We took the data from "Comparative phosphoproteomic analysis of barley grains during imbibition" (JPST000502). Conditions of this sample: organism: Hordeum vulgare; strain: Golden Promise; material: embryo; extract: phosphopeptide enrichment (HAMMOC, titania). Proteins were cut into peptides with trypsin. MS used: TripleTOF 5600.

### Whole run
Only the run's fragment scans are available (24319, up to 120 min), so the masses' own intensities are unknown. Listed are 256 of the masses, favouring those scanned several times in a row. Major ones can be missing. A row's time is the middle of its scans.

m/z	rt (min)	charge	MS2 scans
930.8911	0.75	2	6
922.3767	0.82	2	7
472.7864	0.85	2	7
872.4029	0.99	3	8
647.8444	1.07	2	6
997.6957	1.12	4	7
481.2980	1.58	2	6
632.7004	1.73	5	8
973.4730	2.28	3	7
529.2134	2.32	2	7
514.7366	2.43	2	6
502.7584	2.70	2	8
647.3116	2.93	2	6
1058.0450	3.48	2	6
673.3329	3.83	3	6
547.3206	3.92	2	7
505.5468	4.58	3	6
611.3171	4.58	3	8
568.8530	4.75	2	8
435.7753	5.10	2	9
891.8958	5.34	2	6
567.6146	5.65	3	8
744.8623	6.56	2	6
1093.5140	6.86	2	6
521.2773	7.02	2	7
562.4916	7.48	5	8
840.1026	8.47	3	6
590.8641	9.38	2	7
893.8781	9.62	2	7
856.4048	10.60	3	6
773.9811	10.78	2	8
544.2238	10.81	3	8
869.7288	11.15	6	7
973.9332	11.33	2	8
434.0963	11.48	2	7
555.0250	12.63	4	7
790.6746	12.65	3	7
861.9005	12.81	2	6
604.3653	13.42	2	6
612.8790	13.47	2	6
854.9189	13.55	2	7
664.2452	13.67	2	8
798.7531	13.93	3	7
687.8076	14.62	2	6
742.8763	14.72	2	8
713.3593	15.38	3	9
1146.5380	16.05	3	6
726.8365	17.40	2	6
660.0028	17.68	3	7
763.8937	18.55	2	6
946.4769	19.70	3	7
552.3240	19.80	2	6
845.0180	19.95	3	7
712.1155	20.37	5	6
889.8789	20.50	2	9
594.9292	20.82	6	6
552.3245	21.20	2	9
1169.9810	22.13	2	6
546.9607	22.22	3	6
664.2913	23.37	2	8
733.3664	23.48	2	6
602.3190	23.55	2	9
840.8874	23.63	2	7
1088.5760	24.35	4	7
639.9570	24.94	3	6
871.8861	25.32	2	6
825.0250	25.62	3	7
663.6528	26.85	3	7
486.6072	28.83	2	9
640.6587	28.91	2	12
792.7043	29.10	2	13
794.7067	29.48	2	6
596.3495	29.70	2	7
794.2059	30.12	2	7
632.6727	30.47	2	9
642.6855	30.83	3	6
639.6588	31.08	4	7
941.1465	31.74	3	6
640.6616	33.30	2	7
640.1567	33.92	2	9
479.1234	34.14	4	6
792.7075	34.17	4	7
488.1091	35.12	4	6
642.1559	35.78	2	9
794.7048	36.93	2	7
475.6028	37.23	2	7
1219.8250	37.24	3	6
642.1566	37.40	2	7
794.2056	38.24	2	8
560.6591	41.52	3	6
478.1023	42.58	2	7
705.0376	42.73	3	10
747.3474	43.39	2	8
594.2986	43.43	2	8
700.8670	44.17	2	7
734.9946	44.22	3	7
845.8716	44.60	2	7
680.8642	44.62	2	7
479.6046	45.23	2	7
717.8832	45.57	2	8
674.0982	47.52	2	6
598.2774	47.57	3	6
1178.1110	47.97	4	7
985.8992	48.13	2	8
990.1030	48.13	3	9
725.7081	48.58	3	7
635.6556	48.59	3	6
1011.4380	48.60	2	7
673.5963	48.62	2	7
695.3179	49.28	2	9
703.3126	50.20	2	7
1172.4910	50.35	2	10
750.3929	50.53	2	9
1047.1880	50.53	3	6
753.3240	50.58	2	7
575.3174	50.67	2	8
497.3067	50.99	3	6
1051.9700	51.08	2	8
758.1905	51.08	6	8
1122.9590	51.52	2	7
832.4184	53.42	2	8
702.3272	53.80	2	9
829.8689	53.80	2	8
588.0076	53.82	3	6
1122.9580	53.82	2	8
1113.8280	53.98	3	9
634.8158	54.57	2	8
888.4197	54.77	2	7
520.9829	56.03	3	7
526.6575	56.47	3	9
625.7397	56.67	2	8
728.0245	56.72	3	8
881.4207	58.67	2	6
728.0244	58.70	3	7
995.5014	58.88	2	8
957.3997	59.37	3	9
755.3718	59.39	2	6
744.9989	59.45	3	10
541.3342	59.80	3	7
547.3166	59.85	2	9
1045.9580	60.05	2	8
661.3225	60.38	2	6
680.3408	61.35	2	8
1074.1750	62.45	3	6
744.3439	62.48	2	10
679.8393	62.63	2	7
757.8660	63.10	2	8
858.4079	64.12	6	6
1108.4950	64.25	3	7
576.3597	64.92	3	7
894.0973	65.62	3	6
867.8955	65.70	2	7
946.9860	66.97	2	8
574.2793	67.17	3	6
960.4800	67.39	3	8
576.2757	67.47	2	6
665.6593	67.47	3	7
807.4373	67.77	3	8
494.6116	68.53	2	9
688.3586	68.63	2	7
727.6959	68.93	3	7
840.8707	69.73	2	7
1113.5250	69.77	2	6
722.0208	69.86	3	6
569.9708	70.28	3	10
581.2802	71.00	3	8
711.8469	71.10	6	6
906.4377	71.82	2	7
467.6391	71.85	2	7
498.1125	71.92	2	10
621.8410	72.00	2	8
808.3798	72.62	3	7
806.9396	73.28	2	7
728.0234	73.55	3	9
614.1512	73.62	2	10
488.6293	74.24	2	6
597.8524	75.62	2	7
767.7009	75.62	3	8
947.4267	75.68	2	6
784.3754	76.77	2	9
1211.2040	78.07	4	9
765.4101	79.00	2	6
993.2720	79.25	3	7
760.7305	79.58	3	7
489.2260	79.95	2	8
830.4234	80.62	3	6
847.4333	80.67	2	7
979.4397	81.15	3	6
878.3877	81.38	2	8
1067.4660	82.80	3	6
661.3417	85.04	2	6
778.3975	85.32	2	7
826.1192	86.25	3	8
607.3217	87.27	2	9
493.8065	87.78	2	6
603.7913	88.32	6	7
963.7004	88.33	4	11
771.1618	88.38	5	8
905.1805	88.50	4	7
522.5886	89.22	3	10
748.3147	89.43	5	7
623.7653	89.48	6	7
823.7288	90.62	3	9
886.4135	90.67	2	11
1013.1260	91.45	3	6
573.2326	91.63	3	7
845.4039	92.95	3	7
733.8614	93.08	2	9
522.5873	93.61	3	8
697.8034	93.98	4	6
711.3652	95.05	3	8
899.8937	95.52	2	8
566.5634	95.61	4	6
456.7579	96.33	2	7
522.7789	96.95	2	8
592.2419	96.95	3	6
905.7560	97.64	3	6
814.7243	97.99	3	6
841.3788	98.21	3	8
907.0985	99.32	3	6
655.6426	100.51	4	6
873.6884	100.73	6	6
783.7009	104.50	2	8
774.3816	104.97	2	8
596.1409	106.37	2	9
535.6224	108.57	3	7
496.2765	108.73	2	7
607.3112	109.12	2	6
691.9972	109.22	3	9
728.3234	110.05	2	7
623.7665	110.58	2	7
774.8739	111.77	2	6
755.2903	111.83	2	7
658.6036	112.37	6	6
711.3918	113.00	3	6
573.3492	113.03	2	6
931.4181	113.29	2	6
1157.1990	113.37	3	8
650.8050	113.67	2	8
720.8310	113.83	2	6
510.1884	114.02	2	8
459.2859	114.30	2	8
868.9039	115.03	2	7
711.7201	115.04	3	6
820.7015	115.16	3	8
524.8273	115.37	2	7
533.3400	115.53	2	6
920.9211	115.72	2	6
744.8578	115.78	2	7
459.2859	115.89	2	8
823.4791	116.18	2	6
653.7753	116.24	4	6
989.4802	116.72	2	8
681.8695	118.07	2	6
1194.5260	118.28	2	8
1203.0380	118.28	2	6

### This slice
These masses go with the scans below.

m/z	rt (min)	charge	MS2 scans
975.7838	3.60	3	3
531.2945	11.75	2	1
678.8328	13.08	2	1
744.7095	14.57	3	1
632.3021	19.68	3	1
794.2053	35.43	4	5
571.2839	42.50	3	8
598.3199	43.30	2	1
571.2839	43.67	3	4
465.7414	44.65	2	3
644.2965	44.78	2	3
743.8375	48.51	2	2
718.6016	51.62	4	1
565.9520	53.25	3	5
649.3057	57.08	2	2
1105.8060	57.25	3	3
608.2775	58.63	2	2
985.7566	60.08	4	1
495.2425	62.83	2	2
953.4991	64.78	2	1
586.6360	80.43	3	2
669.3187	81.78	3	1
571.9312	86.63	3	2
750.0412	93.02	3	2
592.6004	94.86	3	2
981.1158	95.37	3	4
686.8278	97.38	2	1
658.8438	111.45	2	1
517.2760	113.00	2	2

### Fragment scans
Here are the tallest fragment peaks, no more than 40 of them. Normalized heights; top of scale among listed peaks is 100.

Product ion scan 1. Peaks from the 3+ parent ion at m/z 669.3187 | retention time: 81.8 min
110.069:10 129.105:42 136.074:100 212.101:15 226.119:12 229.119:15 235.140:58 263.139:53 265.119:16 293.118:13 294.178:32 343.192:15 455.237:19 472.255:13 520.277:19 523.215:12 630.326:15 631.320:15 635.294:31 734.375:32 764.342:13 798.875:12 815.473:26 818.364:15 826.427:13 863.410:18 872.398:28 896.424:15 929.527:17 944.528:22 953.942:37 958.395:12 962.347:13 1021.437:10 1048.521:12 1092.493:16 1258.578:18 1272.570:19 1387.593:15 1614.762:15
Peptide call: VYEVKDPNC(gsh)IFVFK
Posterior probability: 35%
Peak assignments: immonium Y 136.07 | internal-PN 212.10 | internal-EV 229.12 | a2+ 235.14 | b2+ 263.14 | y2+ 294.18 | internal-YEVK 520.28 | b6+ 734.38 | y11-H2O++ 798.88 | y12-H2O++ 863.41 | y12++ 872.40 | y13++ 953.94 | y8+ 1272.57 | y9+ 1387.59 | y11+ 1614.76

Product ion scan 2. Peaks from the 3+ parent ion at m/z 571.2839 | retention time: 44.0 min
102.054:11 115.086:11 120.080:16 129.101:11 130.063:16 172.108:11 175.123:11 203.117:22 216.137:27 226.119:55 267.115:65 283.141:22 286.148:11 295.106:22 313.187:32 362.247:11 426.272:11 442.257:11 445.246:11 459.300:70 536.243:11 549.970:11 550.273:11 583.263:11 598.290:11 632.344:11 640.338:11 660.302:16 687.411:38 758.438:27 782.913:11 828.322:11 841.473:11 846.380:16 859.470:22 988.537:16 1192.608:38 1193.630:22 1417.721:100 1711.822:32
Peptide call: M(ox)FPQGFETADLPSKK
Posterior probability: 99%
Peak assignments: immonium E 102.05 | immonium F 120.08 | internal-SK 216.14 | internal-PQ 226.12 | a2+ 267.12 | internal-PQG 283.14 | b2+ 295.11 | internal-PSK 313.19 | y3+ 362.25 | internal-LPSK 426.27 | y4-NH3+ 442.26 | y4+ 459.30 | internal-PQGFET 660.30 | y6+ 687.41 | y7+ 758.44 | y14++ 782.91 | y8-H2O+ 841.47 | y9+ 988.54 | y11+ 1192.61 | y13+ 1417.72

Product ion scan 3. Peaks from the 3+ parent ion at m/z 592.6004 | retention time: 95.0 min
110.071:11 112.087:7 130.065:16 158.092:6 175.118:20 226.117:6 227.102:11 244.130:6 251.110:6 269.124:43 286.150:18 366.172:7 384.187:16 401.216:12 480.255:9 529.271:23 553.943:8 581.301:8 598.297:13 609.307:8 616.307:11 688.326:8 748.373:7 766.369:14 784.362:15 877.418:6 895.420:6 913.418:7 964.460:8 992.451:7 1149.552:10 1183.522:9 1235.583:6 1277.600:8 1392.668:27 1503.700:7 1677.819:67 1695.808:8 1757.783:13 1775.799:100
Peptide call: ERPPEREWS(ph)GAPER
Posterior probability: 99%
Peak assignments: immonium R-NH3 112.09 | y1-NH3+ 158.09 | y1+ 175.12 | internal-GAP 226.12 | internal-PE 227.10 | b2-NH3+ 269.12 | b2+ 286.15 | b3-NH3+ 366.17 | y3-NH3+ 384.19 | y3+ 401.22 | b4+ 480.26 | y5+ 529.27 | y6-H3PO4+ 598.30 | b6-NH3+ 748.37 | b7-NH3+ 877.42 | y8-H3PO4+ 913.42 | b11-H3PO4+ 1277.60 | y12-H3PO4+ 1392.67 | b13-H3PO4+ 1503.70

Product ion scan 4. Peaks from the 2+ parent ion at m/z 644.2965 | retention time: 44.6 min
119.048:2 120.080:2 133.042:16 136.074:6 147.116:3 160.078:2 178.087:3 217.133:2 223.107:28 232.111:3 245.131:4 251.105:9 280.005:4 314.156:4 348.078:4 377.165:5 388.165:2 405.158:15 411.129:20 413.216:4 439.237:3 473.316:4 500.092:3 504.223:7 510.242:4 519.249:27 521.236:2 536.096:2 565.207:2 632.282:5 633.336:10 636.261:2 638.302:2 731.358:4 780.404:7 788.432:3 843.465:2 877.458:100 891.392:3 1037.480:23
Peptide call: SYC(cam)PFC(cam)VQVK
Posterior probability: 99%
Peak assignments: immonium F 120.08 | immonium C(cam) 133.04 | immonium Y 136.07 | a2+ 223.11 | b2+ 251.11 | internal-C(cam)VQ 388.17 | internal-C(cam)PF 405.16 | b3+ 411.13 | y7++ 439.24 | y4+ 473.32 | internal-PFC(cam)V 504.22 | y8++ 519.25 | internal-PFC(cam)VQ 632.28 | y5+ 633.34 | internal-PFC(cam)VQV 731.36 | y6+ 780.40 | y7+ 877.46 | y8+ 1037.48

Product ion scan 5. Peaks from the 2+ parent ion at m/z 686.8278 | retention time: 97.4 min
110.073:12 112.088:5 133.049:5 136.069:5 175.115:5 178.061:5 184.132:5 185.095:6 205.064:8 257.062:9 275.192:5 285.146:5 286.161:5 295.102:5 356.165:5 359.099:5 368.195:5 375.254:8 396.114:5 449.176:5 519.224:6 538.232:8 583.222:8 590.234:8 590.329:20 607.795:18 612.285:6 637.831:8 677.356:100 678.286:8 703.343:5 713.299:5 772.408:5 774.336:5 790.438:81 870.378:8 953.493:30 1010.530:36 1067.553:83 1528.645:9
Peptide call: ASM(ox)GGYISSQTVR
Posterior probability: 99%
Peak assignments: immonium R-NH3 112.09 | internal-M(ox)G 205.06 | b6-CH4SO+ 519.22 | b6+ 583.22 | y5+ 590.33 | y11++ 607.80 | y6+ 677.36 | b7-H2O+ 678.29 | y7+ 790.44 | b9+ 870.38 | y8+ 953.49 | y9+ 1010.53 | y10+ 1067.55

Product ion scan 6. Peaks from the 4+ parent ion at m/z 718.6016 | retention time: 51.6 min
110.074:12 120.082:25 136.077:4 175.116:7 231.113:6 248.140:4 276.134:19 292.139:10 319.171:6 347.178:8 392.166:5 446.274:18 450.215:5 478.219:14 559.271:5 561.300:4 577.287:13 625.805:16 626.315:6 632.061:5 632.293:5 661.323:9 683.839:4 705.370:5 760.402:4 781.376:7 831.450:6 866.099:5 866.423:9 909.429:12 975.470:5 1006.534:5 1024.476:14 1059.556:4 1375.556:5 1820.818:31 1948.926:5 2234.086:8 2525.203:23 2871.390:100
Peptide call: AGFAPGHWVKPGQGDRWDQGYDVTAR
Posterior probability: 99%
Peak assignments: immonium F 120.08 | immonium Y 136.08 | y1+ 175.12 | a3+ 248.14 | b3+ 276.13 | internal-PGH 292.14 | b4+ 347.18 | y4+ 446.27 | internal-PGHW 478.22 | y5+ 561.30 | internal-PGHWV 577.29 | y11++ 683.84 | y7+ 781.38 | y23+++ 866.10 | y8+ 909.43 | y9+ 1024.48 | y16+ 1820.82 | y17+ 1948.93 | y19+ 2234.09 | b23+ 2525.20 | precursor+ 2871.39

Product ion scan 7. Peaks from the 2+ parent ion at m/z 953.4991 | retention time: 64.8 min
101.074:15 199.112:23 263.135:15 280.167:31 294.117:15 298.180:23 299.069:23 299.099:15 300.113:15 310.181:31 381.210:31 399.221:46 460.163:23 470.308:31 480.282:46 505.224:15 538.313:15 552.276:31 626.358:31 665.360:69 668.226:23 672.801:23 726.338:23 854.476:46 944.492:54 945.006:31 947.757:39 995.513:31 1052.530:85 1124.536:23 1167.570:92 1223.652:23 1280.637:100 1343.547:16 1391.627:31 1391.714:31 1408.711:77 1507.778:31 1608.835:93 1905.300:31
Peptide call: TPVTVQIDGSGSVLQNYK
Posterior probability: 99%
Peak assignments: b2+ 199.11 | b3-H2O+ 280.17 | b3+ 298.18 | y2+ 310.18 | b4-H2O+ 381.21 | b4+ 399.22 | b5-H2O+ 480.28 | y4+ 552.28 | b6+ 626.36 | y5+ 665.36 | b8+ 854.48 | precursor-H2O++ 944.49 | y9+ 995.51 | y10+ 1052.53 | b12-H2O+ 1124.54 | y11+ 1167.57 | y12+ 1280.64 | y13+ 1408.71 | y14+ 1507.78 | y15+ 1608.84

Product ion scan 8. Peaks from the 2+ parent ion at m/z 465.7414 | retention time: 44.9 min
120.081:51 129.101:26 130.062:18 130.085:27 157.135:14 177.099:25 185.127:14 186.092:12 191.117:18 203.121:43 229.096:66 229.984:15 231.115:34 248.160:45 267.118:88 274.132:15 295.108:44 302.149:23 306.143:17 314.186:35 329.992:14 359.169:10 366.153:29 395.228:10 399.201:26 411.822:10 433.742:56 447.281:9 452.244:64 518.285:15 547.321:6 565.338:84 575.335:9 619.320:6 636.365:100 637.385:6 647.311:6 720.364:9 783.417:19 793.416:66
Peptide call: M(ox)FAIGFTK
Posterior probability: 99%
Peak assignments: immonium F 120.08 | y1-H2O+ 129.10 | y1-NH3+ 130.09 | internal-AI-CO 157.14 | internal-AI 185.13 | b2-CH4SO+ 231.12 | y2+ 248.16 | a2+ 267.12 | b2+ 295.11 | b3-CH4SO+ 302.15 | internal-GFT 306.14 | b3+ 366.15 | y3+ 395.23 | precursor-CH4SO++ 433.74 | y4+ 452.24 | y5-H2O+ 547.32 | y5+ 565.34 | b6-CH4SO+ 619.32 | y6+ 636.37

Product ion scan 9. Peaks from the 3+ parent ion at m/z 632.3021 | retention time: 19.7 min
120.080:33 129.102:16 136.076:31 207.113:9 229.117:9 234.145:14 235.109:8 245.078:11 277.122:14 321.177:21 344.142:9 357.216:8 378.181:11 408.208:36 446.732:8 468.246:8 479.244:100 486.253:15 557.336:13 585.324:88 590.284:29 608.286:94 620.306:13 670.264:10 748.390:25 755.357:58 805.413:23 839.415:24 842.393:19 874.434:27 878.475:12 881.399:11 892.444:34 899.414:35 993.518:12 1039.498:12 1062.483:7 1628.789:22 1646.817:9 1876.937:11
Peptide call: not identified

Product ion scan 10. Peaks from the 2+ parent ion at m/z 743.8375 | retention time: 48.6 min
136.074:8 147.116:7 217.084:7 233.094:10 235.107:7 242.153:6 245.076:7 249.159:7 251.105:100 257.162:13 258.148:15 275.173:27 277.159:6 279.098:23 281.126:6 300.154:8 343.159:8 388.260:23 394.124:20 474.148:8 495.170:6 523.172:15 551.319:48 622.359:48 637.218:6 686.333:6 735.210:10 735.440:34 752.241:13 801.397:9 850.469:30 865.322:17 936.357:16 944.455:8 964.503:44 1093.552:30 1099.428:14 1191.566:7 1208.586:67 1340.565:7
Peptide call: DYDENDLAYLQK
Posterior probability: 99%
Peak assignments: immonium Y 136.07 | internal-DE-CO 217.08 | internal-AY 235.11 | internal-LQ 242.15 | internal-DE 245.08 | a2+ 251.11 | y2-H2O+ 257.16 | y2-NH3+ 258.15 | y2+ 275.17 | b2+ 279.10 | internal-DLA 300.15 | internal-NDL 343.16 | y3+ 388.26 | b3+ 394.12 | internal-DEND 474.15 | a4+ 495.17 | b4+ 523.17 | y4+ 551.32 | y5+ 622.36 | b5+ 637.22 | y11++ 686.33 | b6-NH3+ 735.21 | y6+ 735.44 | b6+ 752.24 | y7+ 850.47 | b7+ 865.32 | b8+ 936.36 | y8+ 964.50 | y9+ 1093.55 | b9+ 1099.43 | y10-NH3+ 1191.57 | y10+ 1208.59 | b11+ 1340.57

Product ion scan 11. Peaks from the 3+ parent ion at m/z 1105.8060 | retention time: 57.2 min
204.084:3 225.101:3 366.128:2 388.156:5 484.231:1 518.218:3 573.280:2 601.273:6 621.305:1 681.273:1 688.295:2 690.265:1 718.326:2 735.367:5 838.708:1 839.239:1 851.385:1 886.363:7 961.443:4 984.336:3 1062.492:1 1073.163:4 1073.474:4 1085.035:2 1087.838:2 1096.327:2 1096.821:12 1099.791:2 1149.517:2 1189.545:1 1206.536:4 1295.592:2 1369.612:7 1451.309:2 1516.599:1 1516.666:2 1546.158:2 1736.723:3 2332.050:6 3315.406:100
Peptide call: SHYGGVSES(ph)PPSNSIGYFYGSTPENHSSYK
Posterior probability: 90%
Not ruled out: SHYGGVS(ph)ESPPSNSIGYFYGSTPENHSSYK, 5%
Peak assignments for the leading candidate: b2+ 225.10 | b3+ 388.16 | y4+ 484.23 | a6+ 573.28 | b6+ 601.27 | y5+ 621.31 | b13-H2O++ 681.27 | b7+ 688.30 | b13++ 690.27 | y6-NH3+ 718.33 | b17-H3PO4++ 851.39 | b9-H3PO4+ 886.36 | y8+ 961.44 | b9+ 984.34 | y9+ 1062.49 | precursor-H3PO4+++ 1073.16 | precursor-H2O+++ 1099.79 | y10+ 1149.52 | y11+ 1206.54 | y12+ 1369.61 | y13+ 1516.67 | y28++ 1546.16 | y15+ 1736.72 | y21+ 2332.05 | precursor+ 3315.41

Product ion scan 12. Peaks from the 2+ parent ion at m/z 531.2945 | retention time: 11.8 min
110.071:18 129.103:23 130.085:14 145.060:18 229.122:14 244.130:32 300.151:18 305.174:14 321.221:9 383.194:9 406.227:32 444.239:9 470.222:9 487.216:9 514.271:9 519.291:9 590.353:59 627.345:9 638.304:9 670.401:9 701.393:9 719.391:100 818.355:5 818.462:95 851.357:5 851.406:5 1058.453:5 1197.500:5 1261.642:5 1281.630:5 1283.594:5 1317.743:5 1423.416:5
Peptide call: SGVVEAITSAK
Posterior probability: 99%
Peak assignments: y1-H2O+ 129.10 | y1-NH3+ 130.09 | b2+ 145.06 | b3+ 244.13 | y4+ 406.23 | y6+ 590.35 | y7-H2O+ 701.39 | y7+ 719.39 | y8+ 818.46

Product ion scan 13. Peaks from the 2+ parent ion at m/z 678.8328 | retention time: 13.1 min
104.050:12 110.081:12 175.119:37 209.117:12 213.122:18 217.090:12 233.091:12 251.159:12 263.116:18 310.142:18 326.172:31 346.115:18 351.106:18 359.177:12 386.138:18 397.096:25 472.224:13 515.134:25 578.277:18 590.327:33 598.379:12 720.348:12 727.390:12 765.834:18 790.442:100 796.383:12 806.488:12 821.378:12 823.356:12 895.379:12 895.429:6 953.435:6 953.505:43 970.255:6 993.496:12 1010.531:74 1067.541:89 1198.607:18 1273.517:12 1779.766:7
Against scan 5, this peptide measures about 15.99 Da lighter. The peaks in common include that scan's y5+, y7+, y8+, y9+ and y10+.
Peptide call: ASMGGYISSQTVR
Posterior probability: 99%
Peak assignments: y1+ 175.12 | y5+ 590.33 | y7+ 790.44 | y8+ 953.51 | y9-NH3+ 993.50 | y9+ 1010.53 | y10+ 1067.54

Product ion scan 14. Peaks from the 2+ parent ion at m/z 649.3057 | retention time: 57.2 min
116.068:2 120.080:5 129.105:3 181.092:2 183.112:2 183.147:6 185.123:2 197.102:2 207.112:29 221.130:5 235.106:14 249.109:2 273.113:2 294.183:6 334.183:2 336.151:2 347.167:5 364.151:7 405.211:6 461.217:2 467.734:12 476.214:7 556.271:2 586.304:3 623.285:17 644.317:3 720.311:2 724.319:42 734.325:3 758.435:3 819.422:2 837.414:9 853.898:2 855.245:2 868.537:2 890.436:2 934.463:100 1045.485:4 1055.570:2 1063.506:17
Peptide call: SFEPITFEGDR
Posterior probability: 99%
Peak assignments: immonium F 120.08 | a2+ 207.11 | b2+ 235.11 | a3+ 336.15 | y3+ 347.17 | b3+ 364.15 | y8++ 467.73 | y4+ 476.21 | b5-H2O+ 556.27 | y5+ 623.29 | y6+ 724.32 | y7+ 837.41 | y8+ 934.46 | y9-H2O+ 1045.49 | y9+ 1063.51

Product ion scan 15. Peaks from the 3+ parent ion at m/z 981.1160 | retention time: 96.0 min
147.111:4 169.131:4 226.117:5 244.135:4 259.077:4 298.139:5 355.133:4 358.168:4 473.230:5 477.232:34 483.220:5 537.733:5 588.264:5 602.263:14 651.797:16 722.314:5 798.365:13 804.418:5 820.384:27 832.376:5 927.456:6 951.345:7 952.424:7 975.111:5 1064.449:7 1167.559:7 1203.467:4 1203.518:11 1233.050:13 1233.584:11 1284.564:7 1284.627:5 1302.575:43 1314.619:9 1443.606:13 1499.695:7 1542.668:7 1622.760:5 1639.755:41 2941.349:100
Peptide call: ENEKPAEFEEVPVEFEM(ox)SDLVSENK
Posterior probability: 90%
Peak assignments: y1+ 147.11 | internal-PAE 298.14 | y4+ 477.23 | b4-H2O+ 483.22 | b9++ 537.73 | b10++ 602.26 | b11++ 651.80 | y12++ 722.31 | b7+ 798.37 | y7+ 804.42 | y14++ 820.38 | b16++ 952.42 | precursor-H2O+++ 975.11 | b10+ 1203.52 | b21++ 1233.05 | b11-H2O+ 1284.56 | b11+ 1302.58 | y12+ 1443.61 | y13+ 1542.67 | y14+ 1639.76

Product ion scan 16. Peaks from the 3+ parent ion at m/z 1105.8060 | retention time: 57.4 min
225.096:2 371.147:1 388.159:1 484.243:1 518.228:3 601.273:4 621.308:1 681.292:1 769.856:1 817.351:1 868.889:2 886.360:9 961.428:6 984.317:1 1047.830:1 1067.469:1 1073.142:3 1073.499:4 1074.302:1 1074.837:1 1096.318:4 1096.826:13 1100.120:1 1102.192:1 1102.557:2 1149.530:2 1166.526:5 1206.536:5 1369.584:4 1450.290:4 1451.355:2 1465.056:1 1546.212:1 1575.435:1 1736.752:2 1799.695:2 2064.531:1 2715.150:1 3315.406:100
The same precursor as scan 11 and at about the same time. Recurring here: scan 11's b6+, y4+, y5+, y8+, y10+, y11+, y12+ and y15+.
Peptide call: SHYGGVSES(ph)PPSNSIGYFYGSTPENHSSYK
Posterior probability: 90%
Peak assignments: b2+ 225.10 | b3+ 388.16 | y4+ 484.24 | b6+ 601.27 | y5+ 621.31 | b16-H3PO4++ 769.86 | b8+ 817.35 | y15++ 868.89 | b9-H3PO4+ 886.36 | y8+ 961.43 | precursor-H3PO4+++ 1073.14 | precursor-NH3+++ 1100.12 | y10+ 1149.53 | y21++ 1166.53 | y11+ 1206.54 | y12+ 1369.58 | y15+ 1736.75 | b17+ 1799.70 | y24+ 2715.15

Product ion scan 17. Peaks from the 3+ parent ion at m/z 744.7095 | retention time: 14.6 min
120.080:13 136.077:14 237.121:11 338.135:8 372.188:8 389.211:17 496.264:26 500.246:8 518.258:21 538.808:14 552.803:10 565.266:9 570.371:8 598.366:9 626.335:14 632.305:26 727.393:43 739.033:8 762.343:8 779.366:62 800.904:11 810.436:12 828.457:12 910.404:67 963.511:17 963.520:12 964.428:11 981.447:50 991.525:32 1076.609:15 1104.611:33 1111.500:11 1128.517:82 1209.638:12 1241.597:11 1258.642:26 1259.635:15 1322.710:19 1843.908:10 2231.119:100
Peptide call: KREALETYIFAMFNENQK
Posterior probability: 99%
Peak assignments: immonium F 120.08 | immonium Y 136.08 | y3-NH3+ 372.19 | y3+ 389.21 | b8++ 496.26 | y4-H2O+ 500.25 | y4+ 518.26 | b9++ 552.80 | a5+ 570.37 | b5+ 598.37 | b10++ 626.34 | y5+ 632.31 | b12++ 727.39 | precursor-NH3+++ 739.03 | y6-NH3+ 762.34 | y6+ 779.37 | b13++ 800.90 | b7-H2O+ 810.44 | b7+ 828.46 | y7+ 910.40 | a8+ 963.52 | y8-NH3+ 964.43 | y8+ 981.45 | b8+ 991.53 | a9+ 1076.61 | b9+ 1104.61 | y9-NH3+ 1111.50 | y9+ 1128.52 | y10+ 1241.60 | b11+ 1322.71 | b15+ 1843.91

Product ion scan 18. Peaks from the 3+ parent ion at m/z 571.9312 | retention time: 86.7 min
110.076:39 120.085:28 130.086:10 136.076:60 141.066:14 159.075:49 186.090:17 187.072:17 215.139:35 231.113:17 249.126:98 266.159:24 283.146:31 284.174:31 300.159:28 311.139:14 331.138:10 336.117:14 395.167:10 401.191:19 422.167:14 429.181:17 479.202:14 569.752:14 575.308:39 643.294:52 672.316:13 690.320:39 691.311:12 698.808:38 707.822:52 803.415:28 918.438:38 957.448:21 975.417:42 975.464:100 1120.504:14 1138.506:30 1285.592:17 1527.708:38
Peptide call: DAIEFYGDLDGSFHK
Posterior probability: 99%
Peak assignments: y1-NH3+ 130.09 | immonium Y 136.08 | a2+ 159.08 | b2+ 187.07 | internal-FY-CO 283.15 | y2+ 284.17 | b3+ 300.16 | internal-FY 311.14 | y10++ 569.75 | y5+ 575.31 | y11++ 643.29 | y6-H2O+ 672.32 | y6+ 690.32 | y12-H2O++ 698.81 | y12++ 707.82 | y7+ 803.42 | y8+ 918.44 | y9-H2O+ 957.45 | y9+ 975.46 | y10-H2O+ 1120.50 | y10+ 1138.51 | y11+ 1285.59 | y13+ 1527.71

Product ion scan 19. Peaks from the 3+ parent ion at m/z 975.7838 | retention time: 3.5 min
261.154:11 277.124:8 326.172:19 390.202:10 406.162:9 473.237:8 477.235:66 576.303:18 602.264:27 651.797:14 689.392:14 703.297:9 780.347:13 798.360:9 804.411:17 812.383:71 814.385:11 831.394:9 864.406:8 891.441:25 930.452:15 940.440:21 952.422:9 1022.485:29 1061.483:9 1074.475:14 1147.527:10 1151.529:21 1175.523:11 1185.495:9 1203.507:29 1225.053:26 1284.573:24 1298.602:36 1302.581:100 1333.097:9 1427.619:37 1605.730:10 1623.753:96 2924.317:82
Compared with scan 15, this peptide measures about 16.00 Da lighter. Recurring here: that scan's b7+, b10+, b10++, b11+, b11++, b16++, y4+ and y7+. Moved by the same mass, divided by the ion's charge: scan 15's b21++ to 1225.05, y12+ to 1427.62, y14+ to 1623.75, y14++ to 812.38.
Peptide call: ENEKPAEFEEVPVEFEMSDLVSENK
Posterior probability: 99%
Peak assignments: y2+ 261.15 | internal-EVP 326.17 | y3+ 390.20 | internal-EFE 406.16 | internal-PVEF 473.24 | y4+ 477.24 | y5+ 576.30 | b10++ 602.26 | b11++ 651.80 | y6+ 689.39 | internal-PAEFEE 703.30 | b7-H2O+ 780.35 | b7+ 798.36 | y7+ 804.41 | y14++ 812.38 | b14++ 814.39 | y8+ 891.44 | b16++ 952.42 | y9+ 1022.49 | b18++ 1061.48 | b9+ 1074.48 | y10+ 1151.53 | b20++ 1175.52 | b10-H2O+ 1185.50 | b10+ 1203.51 | b21++ 1225.05 | b11-H2O+ 1284.57 | y11+ 1298.60 | b11+ 1302.58 | b23++ 1333.10 | y12+ 1427.62 | y14-H2O+ 1605.73 | y14+ 1623.75

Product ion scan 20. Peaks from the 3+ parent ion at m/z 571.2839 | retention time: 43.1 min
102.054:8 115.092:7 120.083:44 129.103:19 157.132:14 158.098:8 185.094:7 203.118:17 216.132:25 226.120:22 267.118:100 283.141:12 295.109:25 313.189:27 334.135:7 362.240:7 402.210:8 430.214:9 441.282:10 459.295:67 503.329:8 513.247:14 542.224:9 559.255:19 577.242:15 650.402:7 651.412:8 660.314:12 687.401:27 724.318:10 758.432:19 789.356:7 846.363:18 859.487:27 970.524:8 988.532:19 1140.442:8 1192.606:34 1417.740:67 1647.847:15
Same precursor as scan 2. Recurring here: that scan's b2+, y3+, y4+, y6+, y7+, y9+, y11+ and y13+.
Peptide call: M(ox)FPQGFETADLPSKK
Posterior probability: 99%
Peak assignments: immonium E 102.05 | immonium F 120.08 | y1-H2O+ 129.10 | internal-SK 216.13 | internal-PQ 226.12 | a2+ 267.12 | internal-PQG 283.14 | b2+ 295.11 | internal-PSK 313.19 | y3+ 362.24 | y4-H2O+ 441.28 | y4+ 459.30 | b5-CH4SO+ 513.25 | b5+ 577.24 | b6-CH4SO+ 660.31 | y6+ 687.40 | b6+ 724.32 | y7+ 758.43 | b7-CH4SO+ 789.36 | y8+ 859.49 | y9-H2O+ 970.52 | y9+ 988.53 | y11+ 1192.61 | y13+ 1417.74

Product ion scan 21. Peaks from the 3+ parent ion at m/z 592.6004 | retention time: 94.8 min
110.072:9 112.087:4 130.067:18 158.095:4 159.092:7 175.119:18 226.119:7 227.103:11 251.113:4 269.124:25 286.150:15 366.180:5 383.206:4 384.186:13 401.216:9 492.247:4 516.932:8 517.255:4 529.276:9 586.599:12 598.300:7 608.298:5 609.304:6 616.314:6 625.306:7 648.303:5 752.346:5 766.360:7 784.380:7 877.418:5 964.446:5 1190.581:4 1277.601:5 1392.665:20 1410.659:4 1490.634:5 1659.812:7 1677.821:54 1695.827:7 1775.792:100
Same precursor as scan 3 and at about the same time. Shared peaks include scan 3's b2+, y1+, y3+ and y5+.
Peptide call: ERPPEREWS(ph)GAPER
Posterior probability: 99%
Peak assignments: immonium R-NH3 112.09 | y1-NH3+ 158.10 | immonium W 159.09 | y1+ 175.12 | internal-GAP 226.12 | internal-PE 227.10 | b2-NH3+ 269.12 | b2+ 286.15 | b3-NH3+ 366.18 | b3+ 383.21 | y3-NH3+ 384.19 | y3+ 401.22 | y5+ 529.28 | precursor-H2O+++ 586.60 | y6-H3PO4+ 598.30 | b5+ 609.30 | y11-H3PO4++ 648.30 | b13-H3PO4++ 752.35 | y7-H3PO4+ 784.38 | b7-NH3+ 877.42 | b11-H3PO4+ 1277.60 | y12-H3PO4+ 1392.67 | y12+ 1490.63 | precursor+ 1775.79

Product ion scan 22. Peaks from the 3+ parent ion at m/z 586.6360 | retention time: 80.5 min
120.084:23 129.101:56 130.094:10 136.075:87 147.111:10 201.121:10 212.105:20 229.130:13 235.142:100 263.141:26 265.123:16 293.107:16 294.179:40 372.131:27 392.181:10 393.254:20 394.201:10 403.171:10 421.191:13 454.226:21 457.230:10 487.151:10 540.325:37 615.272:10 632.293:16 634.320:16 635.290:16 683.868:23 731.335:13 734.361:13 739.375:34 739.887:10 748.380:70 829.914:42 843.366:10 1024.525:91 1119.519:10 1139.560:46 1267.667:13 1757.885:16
Peptide call: VYEVKDPNC(cam)IFVFK
Posterior probability: 99%
Peak assignments: immonium F 120.08 | y1-H2O+ 129.10 | immonium Y 136.08 | y1+ 147.11 | a2+ 235.14 | b2+ 263.14 | y2+ 294.18 | internal-PNC(cam) 372.13 | b3+ 392.18 | y3+ 393.25 | internal-C(cam)IF 421.19 | y4+ 540.33 | y10++ 634.32 | y11++ 683.87 | b6+ 734.36 | y12-H2O++ 739.38 | y12++ 748.38 | y13++ 829.91 | y8+ 1024.53 | y9+ 1139.56 | y10+ 1267.67 | precursor+ 1757.89

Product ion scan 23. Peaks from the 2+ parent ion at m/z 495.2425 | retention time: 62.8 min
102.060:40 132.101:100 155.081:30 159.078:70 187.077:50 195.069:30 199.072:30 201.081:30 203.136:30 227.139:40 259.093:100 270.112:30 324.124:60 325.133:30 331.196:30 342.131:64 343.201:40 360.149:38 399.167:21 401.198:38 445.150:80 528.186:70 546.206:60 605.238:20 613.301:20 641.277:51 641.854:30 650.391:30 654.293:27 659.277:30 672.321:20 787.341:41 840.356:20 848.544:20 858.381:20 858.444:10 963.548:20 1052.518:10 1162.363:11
Peptide call: DAEETLQAL
Posterior probability: 99%
Peak assignments: y1+ 132.10 | a2+ 159.08 | y2+ 203.14 | y3+ 331.20 | b4+ 445.15 | b5-H2O+ 528.19 | b5+ 546.21 | b6-H2O+ 641.28 | b6+ 659.28 | b7+ 787.34 | b8-H2O+ 840.36 | b8+ 858.38

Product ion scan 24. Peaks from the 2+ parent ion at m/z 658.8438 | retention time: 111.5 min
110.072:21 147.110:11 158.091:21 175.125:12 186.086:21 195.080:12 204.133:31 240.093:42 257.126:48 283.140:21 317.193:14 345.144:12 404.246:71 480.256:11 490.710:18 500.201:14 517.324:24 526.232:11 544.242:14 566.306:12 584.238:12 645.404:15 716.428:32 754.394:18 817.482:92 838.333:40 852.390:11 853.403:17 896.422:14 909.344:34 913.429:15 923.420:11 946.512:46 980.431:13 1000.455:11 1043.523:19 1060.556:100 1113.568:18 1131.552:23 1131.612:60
Peptide call: NAANETAQISIGK
Posterior probability: 99%
Peak assignments: y1+ 147.11 | a2+ 158.09 | b2+ 186.09 | y2+ 204.13 | b3-NH3+ 240.09 | b3+ 257.13 | y4+ 404.25 | b5+ 500.20 | y5+ 517.32 | y11++ 566.31 | b6-NH3+ 584.24 | y6+ 645.40 | y7+ 716.43 | y8+ 817.48 | b9-NH3+ 896.42 | b9+ 913.43 | y9+ 946.51 | b10+ 1000.46 | y10-NH3+ 1043.52 | y10+ 1060.56 | b11+ 1113.57 | y11+ 1131.61

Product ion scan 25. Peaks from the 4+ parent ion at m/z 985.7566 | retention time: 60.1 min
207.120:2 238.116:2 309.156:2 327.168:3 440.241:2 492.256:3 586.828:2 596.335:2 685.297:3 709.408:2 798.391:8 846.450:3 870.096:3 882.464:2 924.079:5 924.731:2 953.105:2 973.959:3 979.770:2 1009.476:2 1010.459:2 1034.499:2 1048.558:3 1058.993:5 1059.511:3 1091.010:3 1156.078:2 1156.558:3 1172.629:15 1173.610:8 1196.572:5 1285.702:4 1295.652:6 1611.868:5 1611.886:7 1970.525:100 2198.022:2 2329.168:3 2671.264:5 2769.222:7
Peptide call: AYGAQGHLPVSDVPHGSGTDAPTIPGTALPTQHLNLHGR
Posterior probability: 90%
Peak assignments: internal-PTQ-H2O 309.16 | internal-PTQ 327.17 | y10++ 586.83 | y5+ 596.34 | b7+ 685.30 | y6+ 709.41 | b8+ 798.39 | y26+++ 882.46 | b20++ 973.96 | b21++ 1009.48 | b24-H2O++ 1156.08 | b24-NH3++ 1156.56 | y10+ 1172.63 | b12+ 1196.57 | y11+ 1285.70 | b13+ 1295.65 | y15+ 1611.87 | b23-H2O+ 2198.02

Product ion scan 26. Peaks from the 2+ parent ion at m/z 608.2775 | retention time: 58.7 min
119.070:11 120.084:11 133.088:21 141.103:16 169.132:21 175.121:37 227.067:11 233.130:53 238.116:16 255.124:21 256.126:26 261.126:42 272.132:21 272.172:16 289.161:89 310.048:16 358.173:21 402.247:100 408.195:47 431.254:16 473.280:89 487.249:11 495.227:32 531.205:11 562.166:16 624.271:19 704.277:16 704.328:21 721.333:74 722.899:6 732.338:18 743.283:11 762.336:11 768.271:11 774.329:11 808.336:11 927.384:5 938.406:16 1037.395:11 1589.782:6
Peptide call: M(ox)LFSPC(triox)AINR
Posterior probability: 90%
Peak assignments: y1+ 175.12 | a2+ 233.13 | b2+ 261.13 | y2-NH3+ 272.13 | y2+ 289.16 | y3+ 402.25 | b3+ 408.20 | y4+ 473.28 | b4+ 495.23 | y5+ 624.27 | y6+ 721.33 | b6+ 743.28 | b8+ 927.38 | y8-NH3+ 938.41

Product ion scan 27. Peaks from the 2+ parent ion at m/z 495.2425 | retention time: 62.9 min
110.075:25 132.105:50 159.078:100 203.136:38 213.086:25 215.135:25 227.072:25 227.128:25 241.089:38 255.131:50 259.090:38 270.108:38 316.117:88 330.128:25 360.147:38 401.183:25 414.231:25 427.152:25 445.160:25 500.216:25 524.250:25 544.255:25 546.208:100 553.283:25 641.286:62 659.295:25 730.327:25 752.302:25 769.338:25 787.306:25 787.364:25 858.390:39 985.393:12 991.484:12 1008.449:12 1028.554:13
Same precursor as scan 23 and at about the same time. The peaks in common include scan 23's b4+, b5+, b8+ and y1+.
Peptide call: DAEETLQAL
Posterior probability: 99%
Peak assignments: y1+ 132.11 | a2+ 159.08 | b3+ 316.12 | b4-H2O+ 427.15 | b4+ 445.16 | b5+ 546.21 | b6-H2O+ 641.29 | b6+ 659.30 | b7-H2O+ 769.34 | b8+ 858.39

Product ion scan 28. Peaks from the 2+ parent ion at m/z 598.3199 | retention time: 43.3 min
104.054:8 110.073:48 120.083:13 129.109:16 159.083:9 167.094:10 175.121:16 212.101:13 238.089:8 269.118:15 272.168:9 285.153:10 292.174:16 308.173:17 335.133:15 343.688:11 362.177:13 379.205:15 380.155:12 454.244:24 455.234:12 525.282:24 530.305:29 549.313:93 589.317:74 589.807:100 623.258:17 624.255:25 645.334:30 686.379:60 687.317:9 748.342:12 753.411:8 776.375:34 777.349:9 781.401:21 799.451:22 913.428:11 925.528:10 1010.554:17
Peptide call: QGPNLHGLFGR
Posterior probability: 99%
Peak assignments: immonium H 110.07 | immonium F 120.08 | y1+ 175.12 | internal-PN 212.10 | internal-LHG 308.17 | y6++ 343.69 | y3-NH3+ 362.18 | y3+ 379.21 | b4-NH3+ 380.16 | y5+ 549.31 | precursor-H2O++ 589.32 | precursor-NH3++ 589.81 | y6+ 686.38 | b7-NH3+ 687.32 | y7+ 799.45 | y9+ 1010.55

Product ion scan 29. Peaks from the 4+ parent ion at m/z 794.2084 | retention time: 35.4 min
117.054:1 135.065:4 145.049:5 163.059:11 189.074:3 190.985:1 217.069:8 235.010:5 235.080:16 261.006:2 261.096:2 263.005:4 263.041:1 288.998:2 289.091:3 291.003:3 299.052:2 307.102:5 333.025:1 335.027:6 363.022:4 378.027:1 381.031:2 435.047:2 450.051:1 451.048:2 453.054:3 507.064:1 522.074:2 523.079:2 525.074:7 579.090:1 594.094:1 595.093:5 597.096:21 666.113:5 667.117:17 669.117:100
Peptide call: unassigned

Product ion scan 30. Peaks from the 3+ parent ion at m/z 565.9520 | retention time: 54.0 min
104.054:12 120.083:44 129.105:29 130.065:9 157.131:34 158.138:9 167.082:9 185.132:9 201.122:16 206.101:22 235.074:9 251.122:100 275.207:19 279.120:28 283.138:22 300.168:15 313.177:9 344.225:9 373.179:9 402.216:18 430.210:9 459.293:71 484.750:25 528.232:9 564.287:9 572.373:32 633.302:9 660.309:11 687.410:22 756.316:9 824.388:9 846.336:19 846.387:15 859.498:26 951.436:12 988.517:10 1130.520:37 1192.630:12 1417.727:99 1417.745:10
Relative to scan 2, the neutral mass is about 16.00 Da lighter. The peaks in common include that scan's y4+, y6+, y9+, y11+ and y13+.
Peptide call: MFPQGFETADLPSKK
Posterior probability: 99%
Peak assignments: immonium M 104.05 | immonium F 120.08 | a2+ 251.12 | y2+ 275.21 | b2+ 279.12 | internal-PQG 283.14 | y3-H2O+ 344.23 | internal-FPQG 430.21 | y4+ 459.29 | y5+ 572.37 | y6+ 687.41 | y8+ 859.50 | y9+ 988.52 | y11+ 1192.63 | y13+ 1417.73

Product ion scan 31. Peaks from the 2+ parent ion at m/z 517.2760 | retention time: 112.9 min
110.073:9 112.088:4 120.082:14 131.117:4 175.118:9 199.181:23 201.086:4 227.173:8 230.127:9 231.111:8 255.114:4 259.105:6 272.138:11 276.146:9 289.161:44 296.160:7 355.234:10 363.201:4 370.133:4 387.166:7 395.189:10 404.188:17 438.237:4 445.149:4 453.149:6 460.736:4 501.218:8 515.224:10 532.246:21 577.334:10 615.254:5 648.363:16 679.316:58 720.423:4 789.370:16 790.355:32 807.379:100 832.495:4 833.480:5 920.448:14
Peptide call: IIQFQDNR
Posterior probability: 99%
Peak assignments: immonium R-NH3 112.09 | immonium F 120.08 | y1+ 175.12 | a2+ 199.18 | b2+ 227.17 | y2-NH3+ 272.14 | y2+ 289.16 | b3+ 355.23 | y3-NH3+ 387.17 | y6-H2O++ 395.19 | y3+ 404.19 | y7++ 460.74 | y4-NH3+ 515.22 | y4+ 532.25 | y5+ 679.32 | y6-H2O+ 789.37 | y6-NH3+ 790.36 | y6+ 807.38 | y7+ 920.45

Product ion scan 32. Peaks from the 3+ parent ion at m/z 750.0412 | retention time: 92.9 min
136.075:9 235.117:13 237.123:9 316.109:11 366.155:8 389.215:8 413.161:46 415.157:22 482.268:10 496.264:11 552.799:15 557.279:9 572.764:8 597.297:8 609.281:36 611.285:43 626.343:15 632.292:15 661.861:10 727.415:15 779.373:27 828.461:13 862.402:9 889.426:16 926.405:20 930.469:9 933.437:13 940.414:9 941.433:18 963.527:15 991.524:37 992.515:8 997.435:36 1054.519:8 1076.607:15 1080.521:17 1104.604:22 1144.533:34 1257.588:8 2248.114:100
Against scan 17, the neutral mass is about 16.00 Da heavier. Shared peaks include that scan's b8+, b8++, b9+, b9++, b10++, y3+, y5+ and y6+. Moved by the same mass: scan 17's y7+ to 926.41, y8+ to 997.44, y10+ to 1257.59.
Peptide call: KREALETYIFAM(ox)FNENQK
Posterior probability: 99%
Peak assignments: immonium Y 136.08 | y3+ 389.22 | b8++ 496.26 | b9++ 552.80 | y9++ 572.76 | b10++ 626.34 | y5+ 632.29 | b11++ 661.86 | b6+ 727.42 | y6+ 779.37 | b7+ 828.46 | y7-CH4SO+ 862.40 | y7+ 926.41 | b15++ 930.47 | a8+ 963.53 | b8+ 991.52 | y8+ 997.44 | a9+ 1076.61 | b9+ 1104.60 | y10+ 1257.59 | precursor+ 2248.11

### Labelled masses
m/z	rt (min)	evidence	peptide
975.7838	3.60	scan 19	ENEKPAEFEEVPVEFEMSDLVSENK
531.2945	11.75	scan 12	SGVVEAITSAK
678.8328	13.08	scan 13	ASMGGYISSQTVR
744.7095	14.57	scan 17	KREALETYIFAMFNENQK
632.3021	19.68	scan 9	not assigned
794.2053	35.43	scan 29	not assigned
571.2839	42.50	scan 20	M(ox)FPQGFETADLPSKK
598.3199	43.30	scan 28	QGPNLHGLFGR
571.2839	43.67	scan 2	M(ox)FPQGFETADLPSKK
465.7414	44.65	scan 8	M(ox)FAIGFTK
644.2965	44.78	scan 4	SYC(cam)PFC(cam)VQVK
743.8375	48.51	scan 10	DYDENDLAYLQK
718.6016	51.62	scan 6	AGFAPGHWVKPGQGDRWDQGYDVTAR
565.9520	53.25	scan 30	MFPQGFETADLPSKK
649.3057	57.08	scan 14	SFEPITFEGDR
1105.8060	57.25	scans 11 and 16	SHYGGVSES(ph)PPSNSIGYFYGSTPENHSSYK (site uncertain)
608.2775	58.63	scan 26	M(ox)LFSPC(triox)AINR
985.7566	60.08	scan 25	AYGAQGHLPVSDVPHGSGTDAPTIPGTALPTQHLNLHGR
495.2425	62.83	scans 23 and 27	DAEETLQAL
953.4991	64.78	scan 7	TPVTVQIDGSGSVLQNYK
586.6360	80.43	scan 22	VYEVKDPNC(cam)IFVFK
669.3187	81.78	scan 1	VYEVKDPNC(gsh)IFVFK (only a guess)
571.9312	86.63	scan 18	DAIEFYGDLDGSFHK
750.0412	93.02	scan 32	KREALETYIFAM(ox)FNENQK
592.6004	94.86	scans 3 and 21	ERPPEREWS(ph)GAPER
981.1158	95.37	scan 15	ENEKPAEFEEVPVEFEM(ox)SDLVSENK
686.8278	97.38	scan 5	ASM(ox)GGYISSQTVR
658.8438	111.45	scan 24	NAANETAQISIGK
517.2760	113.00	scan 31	IIQFQDNR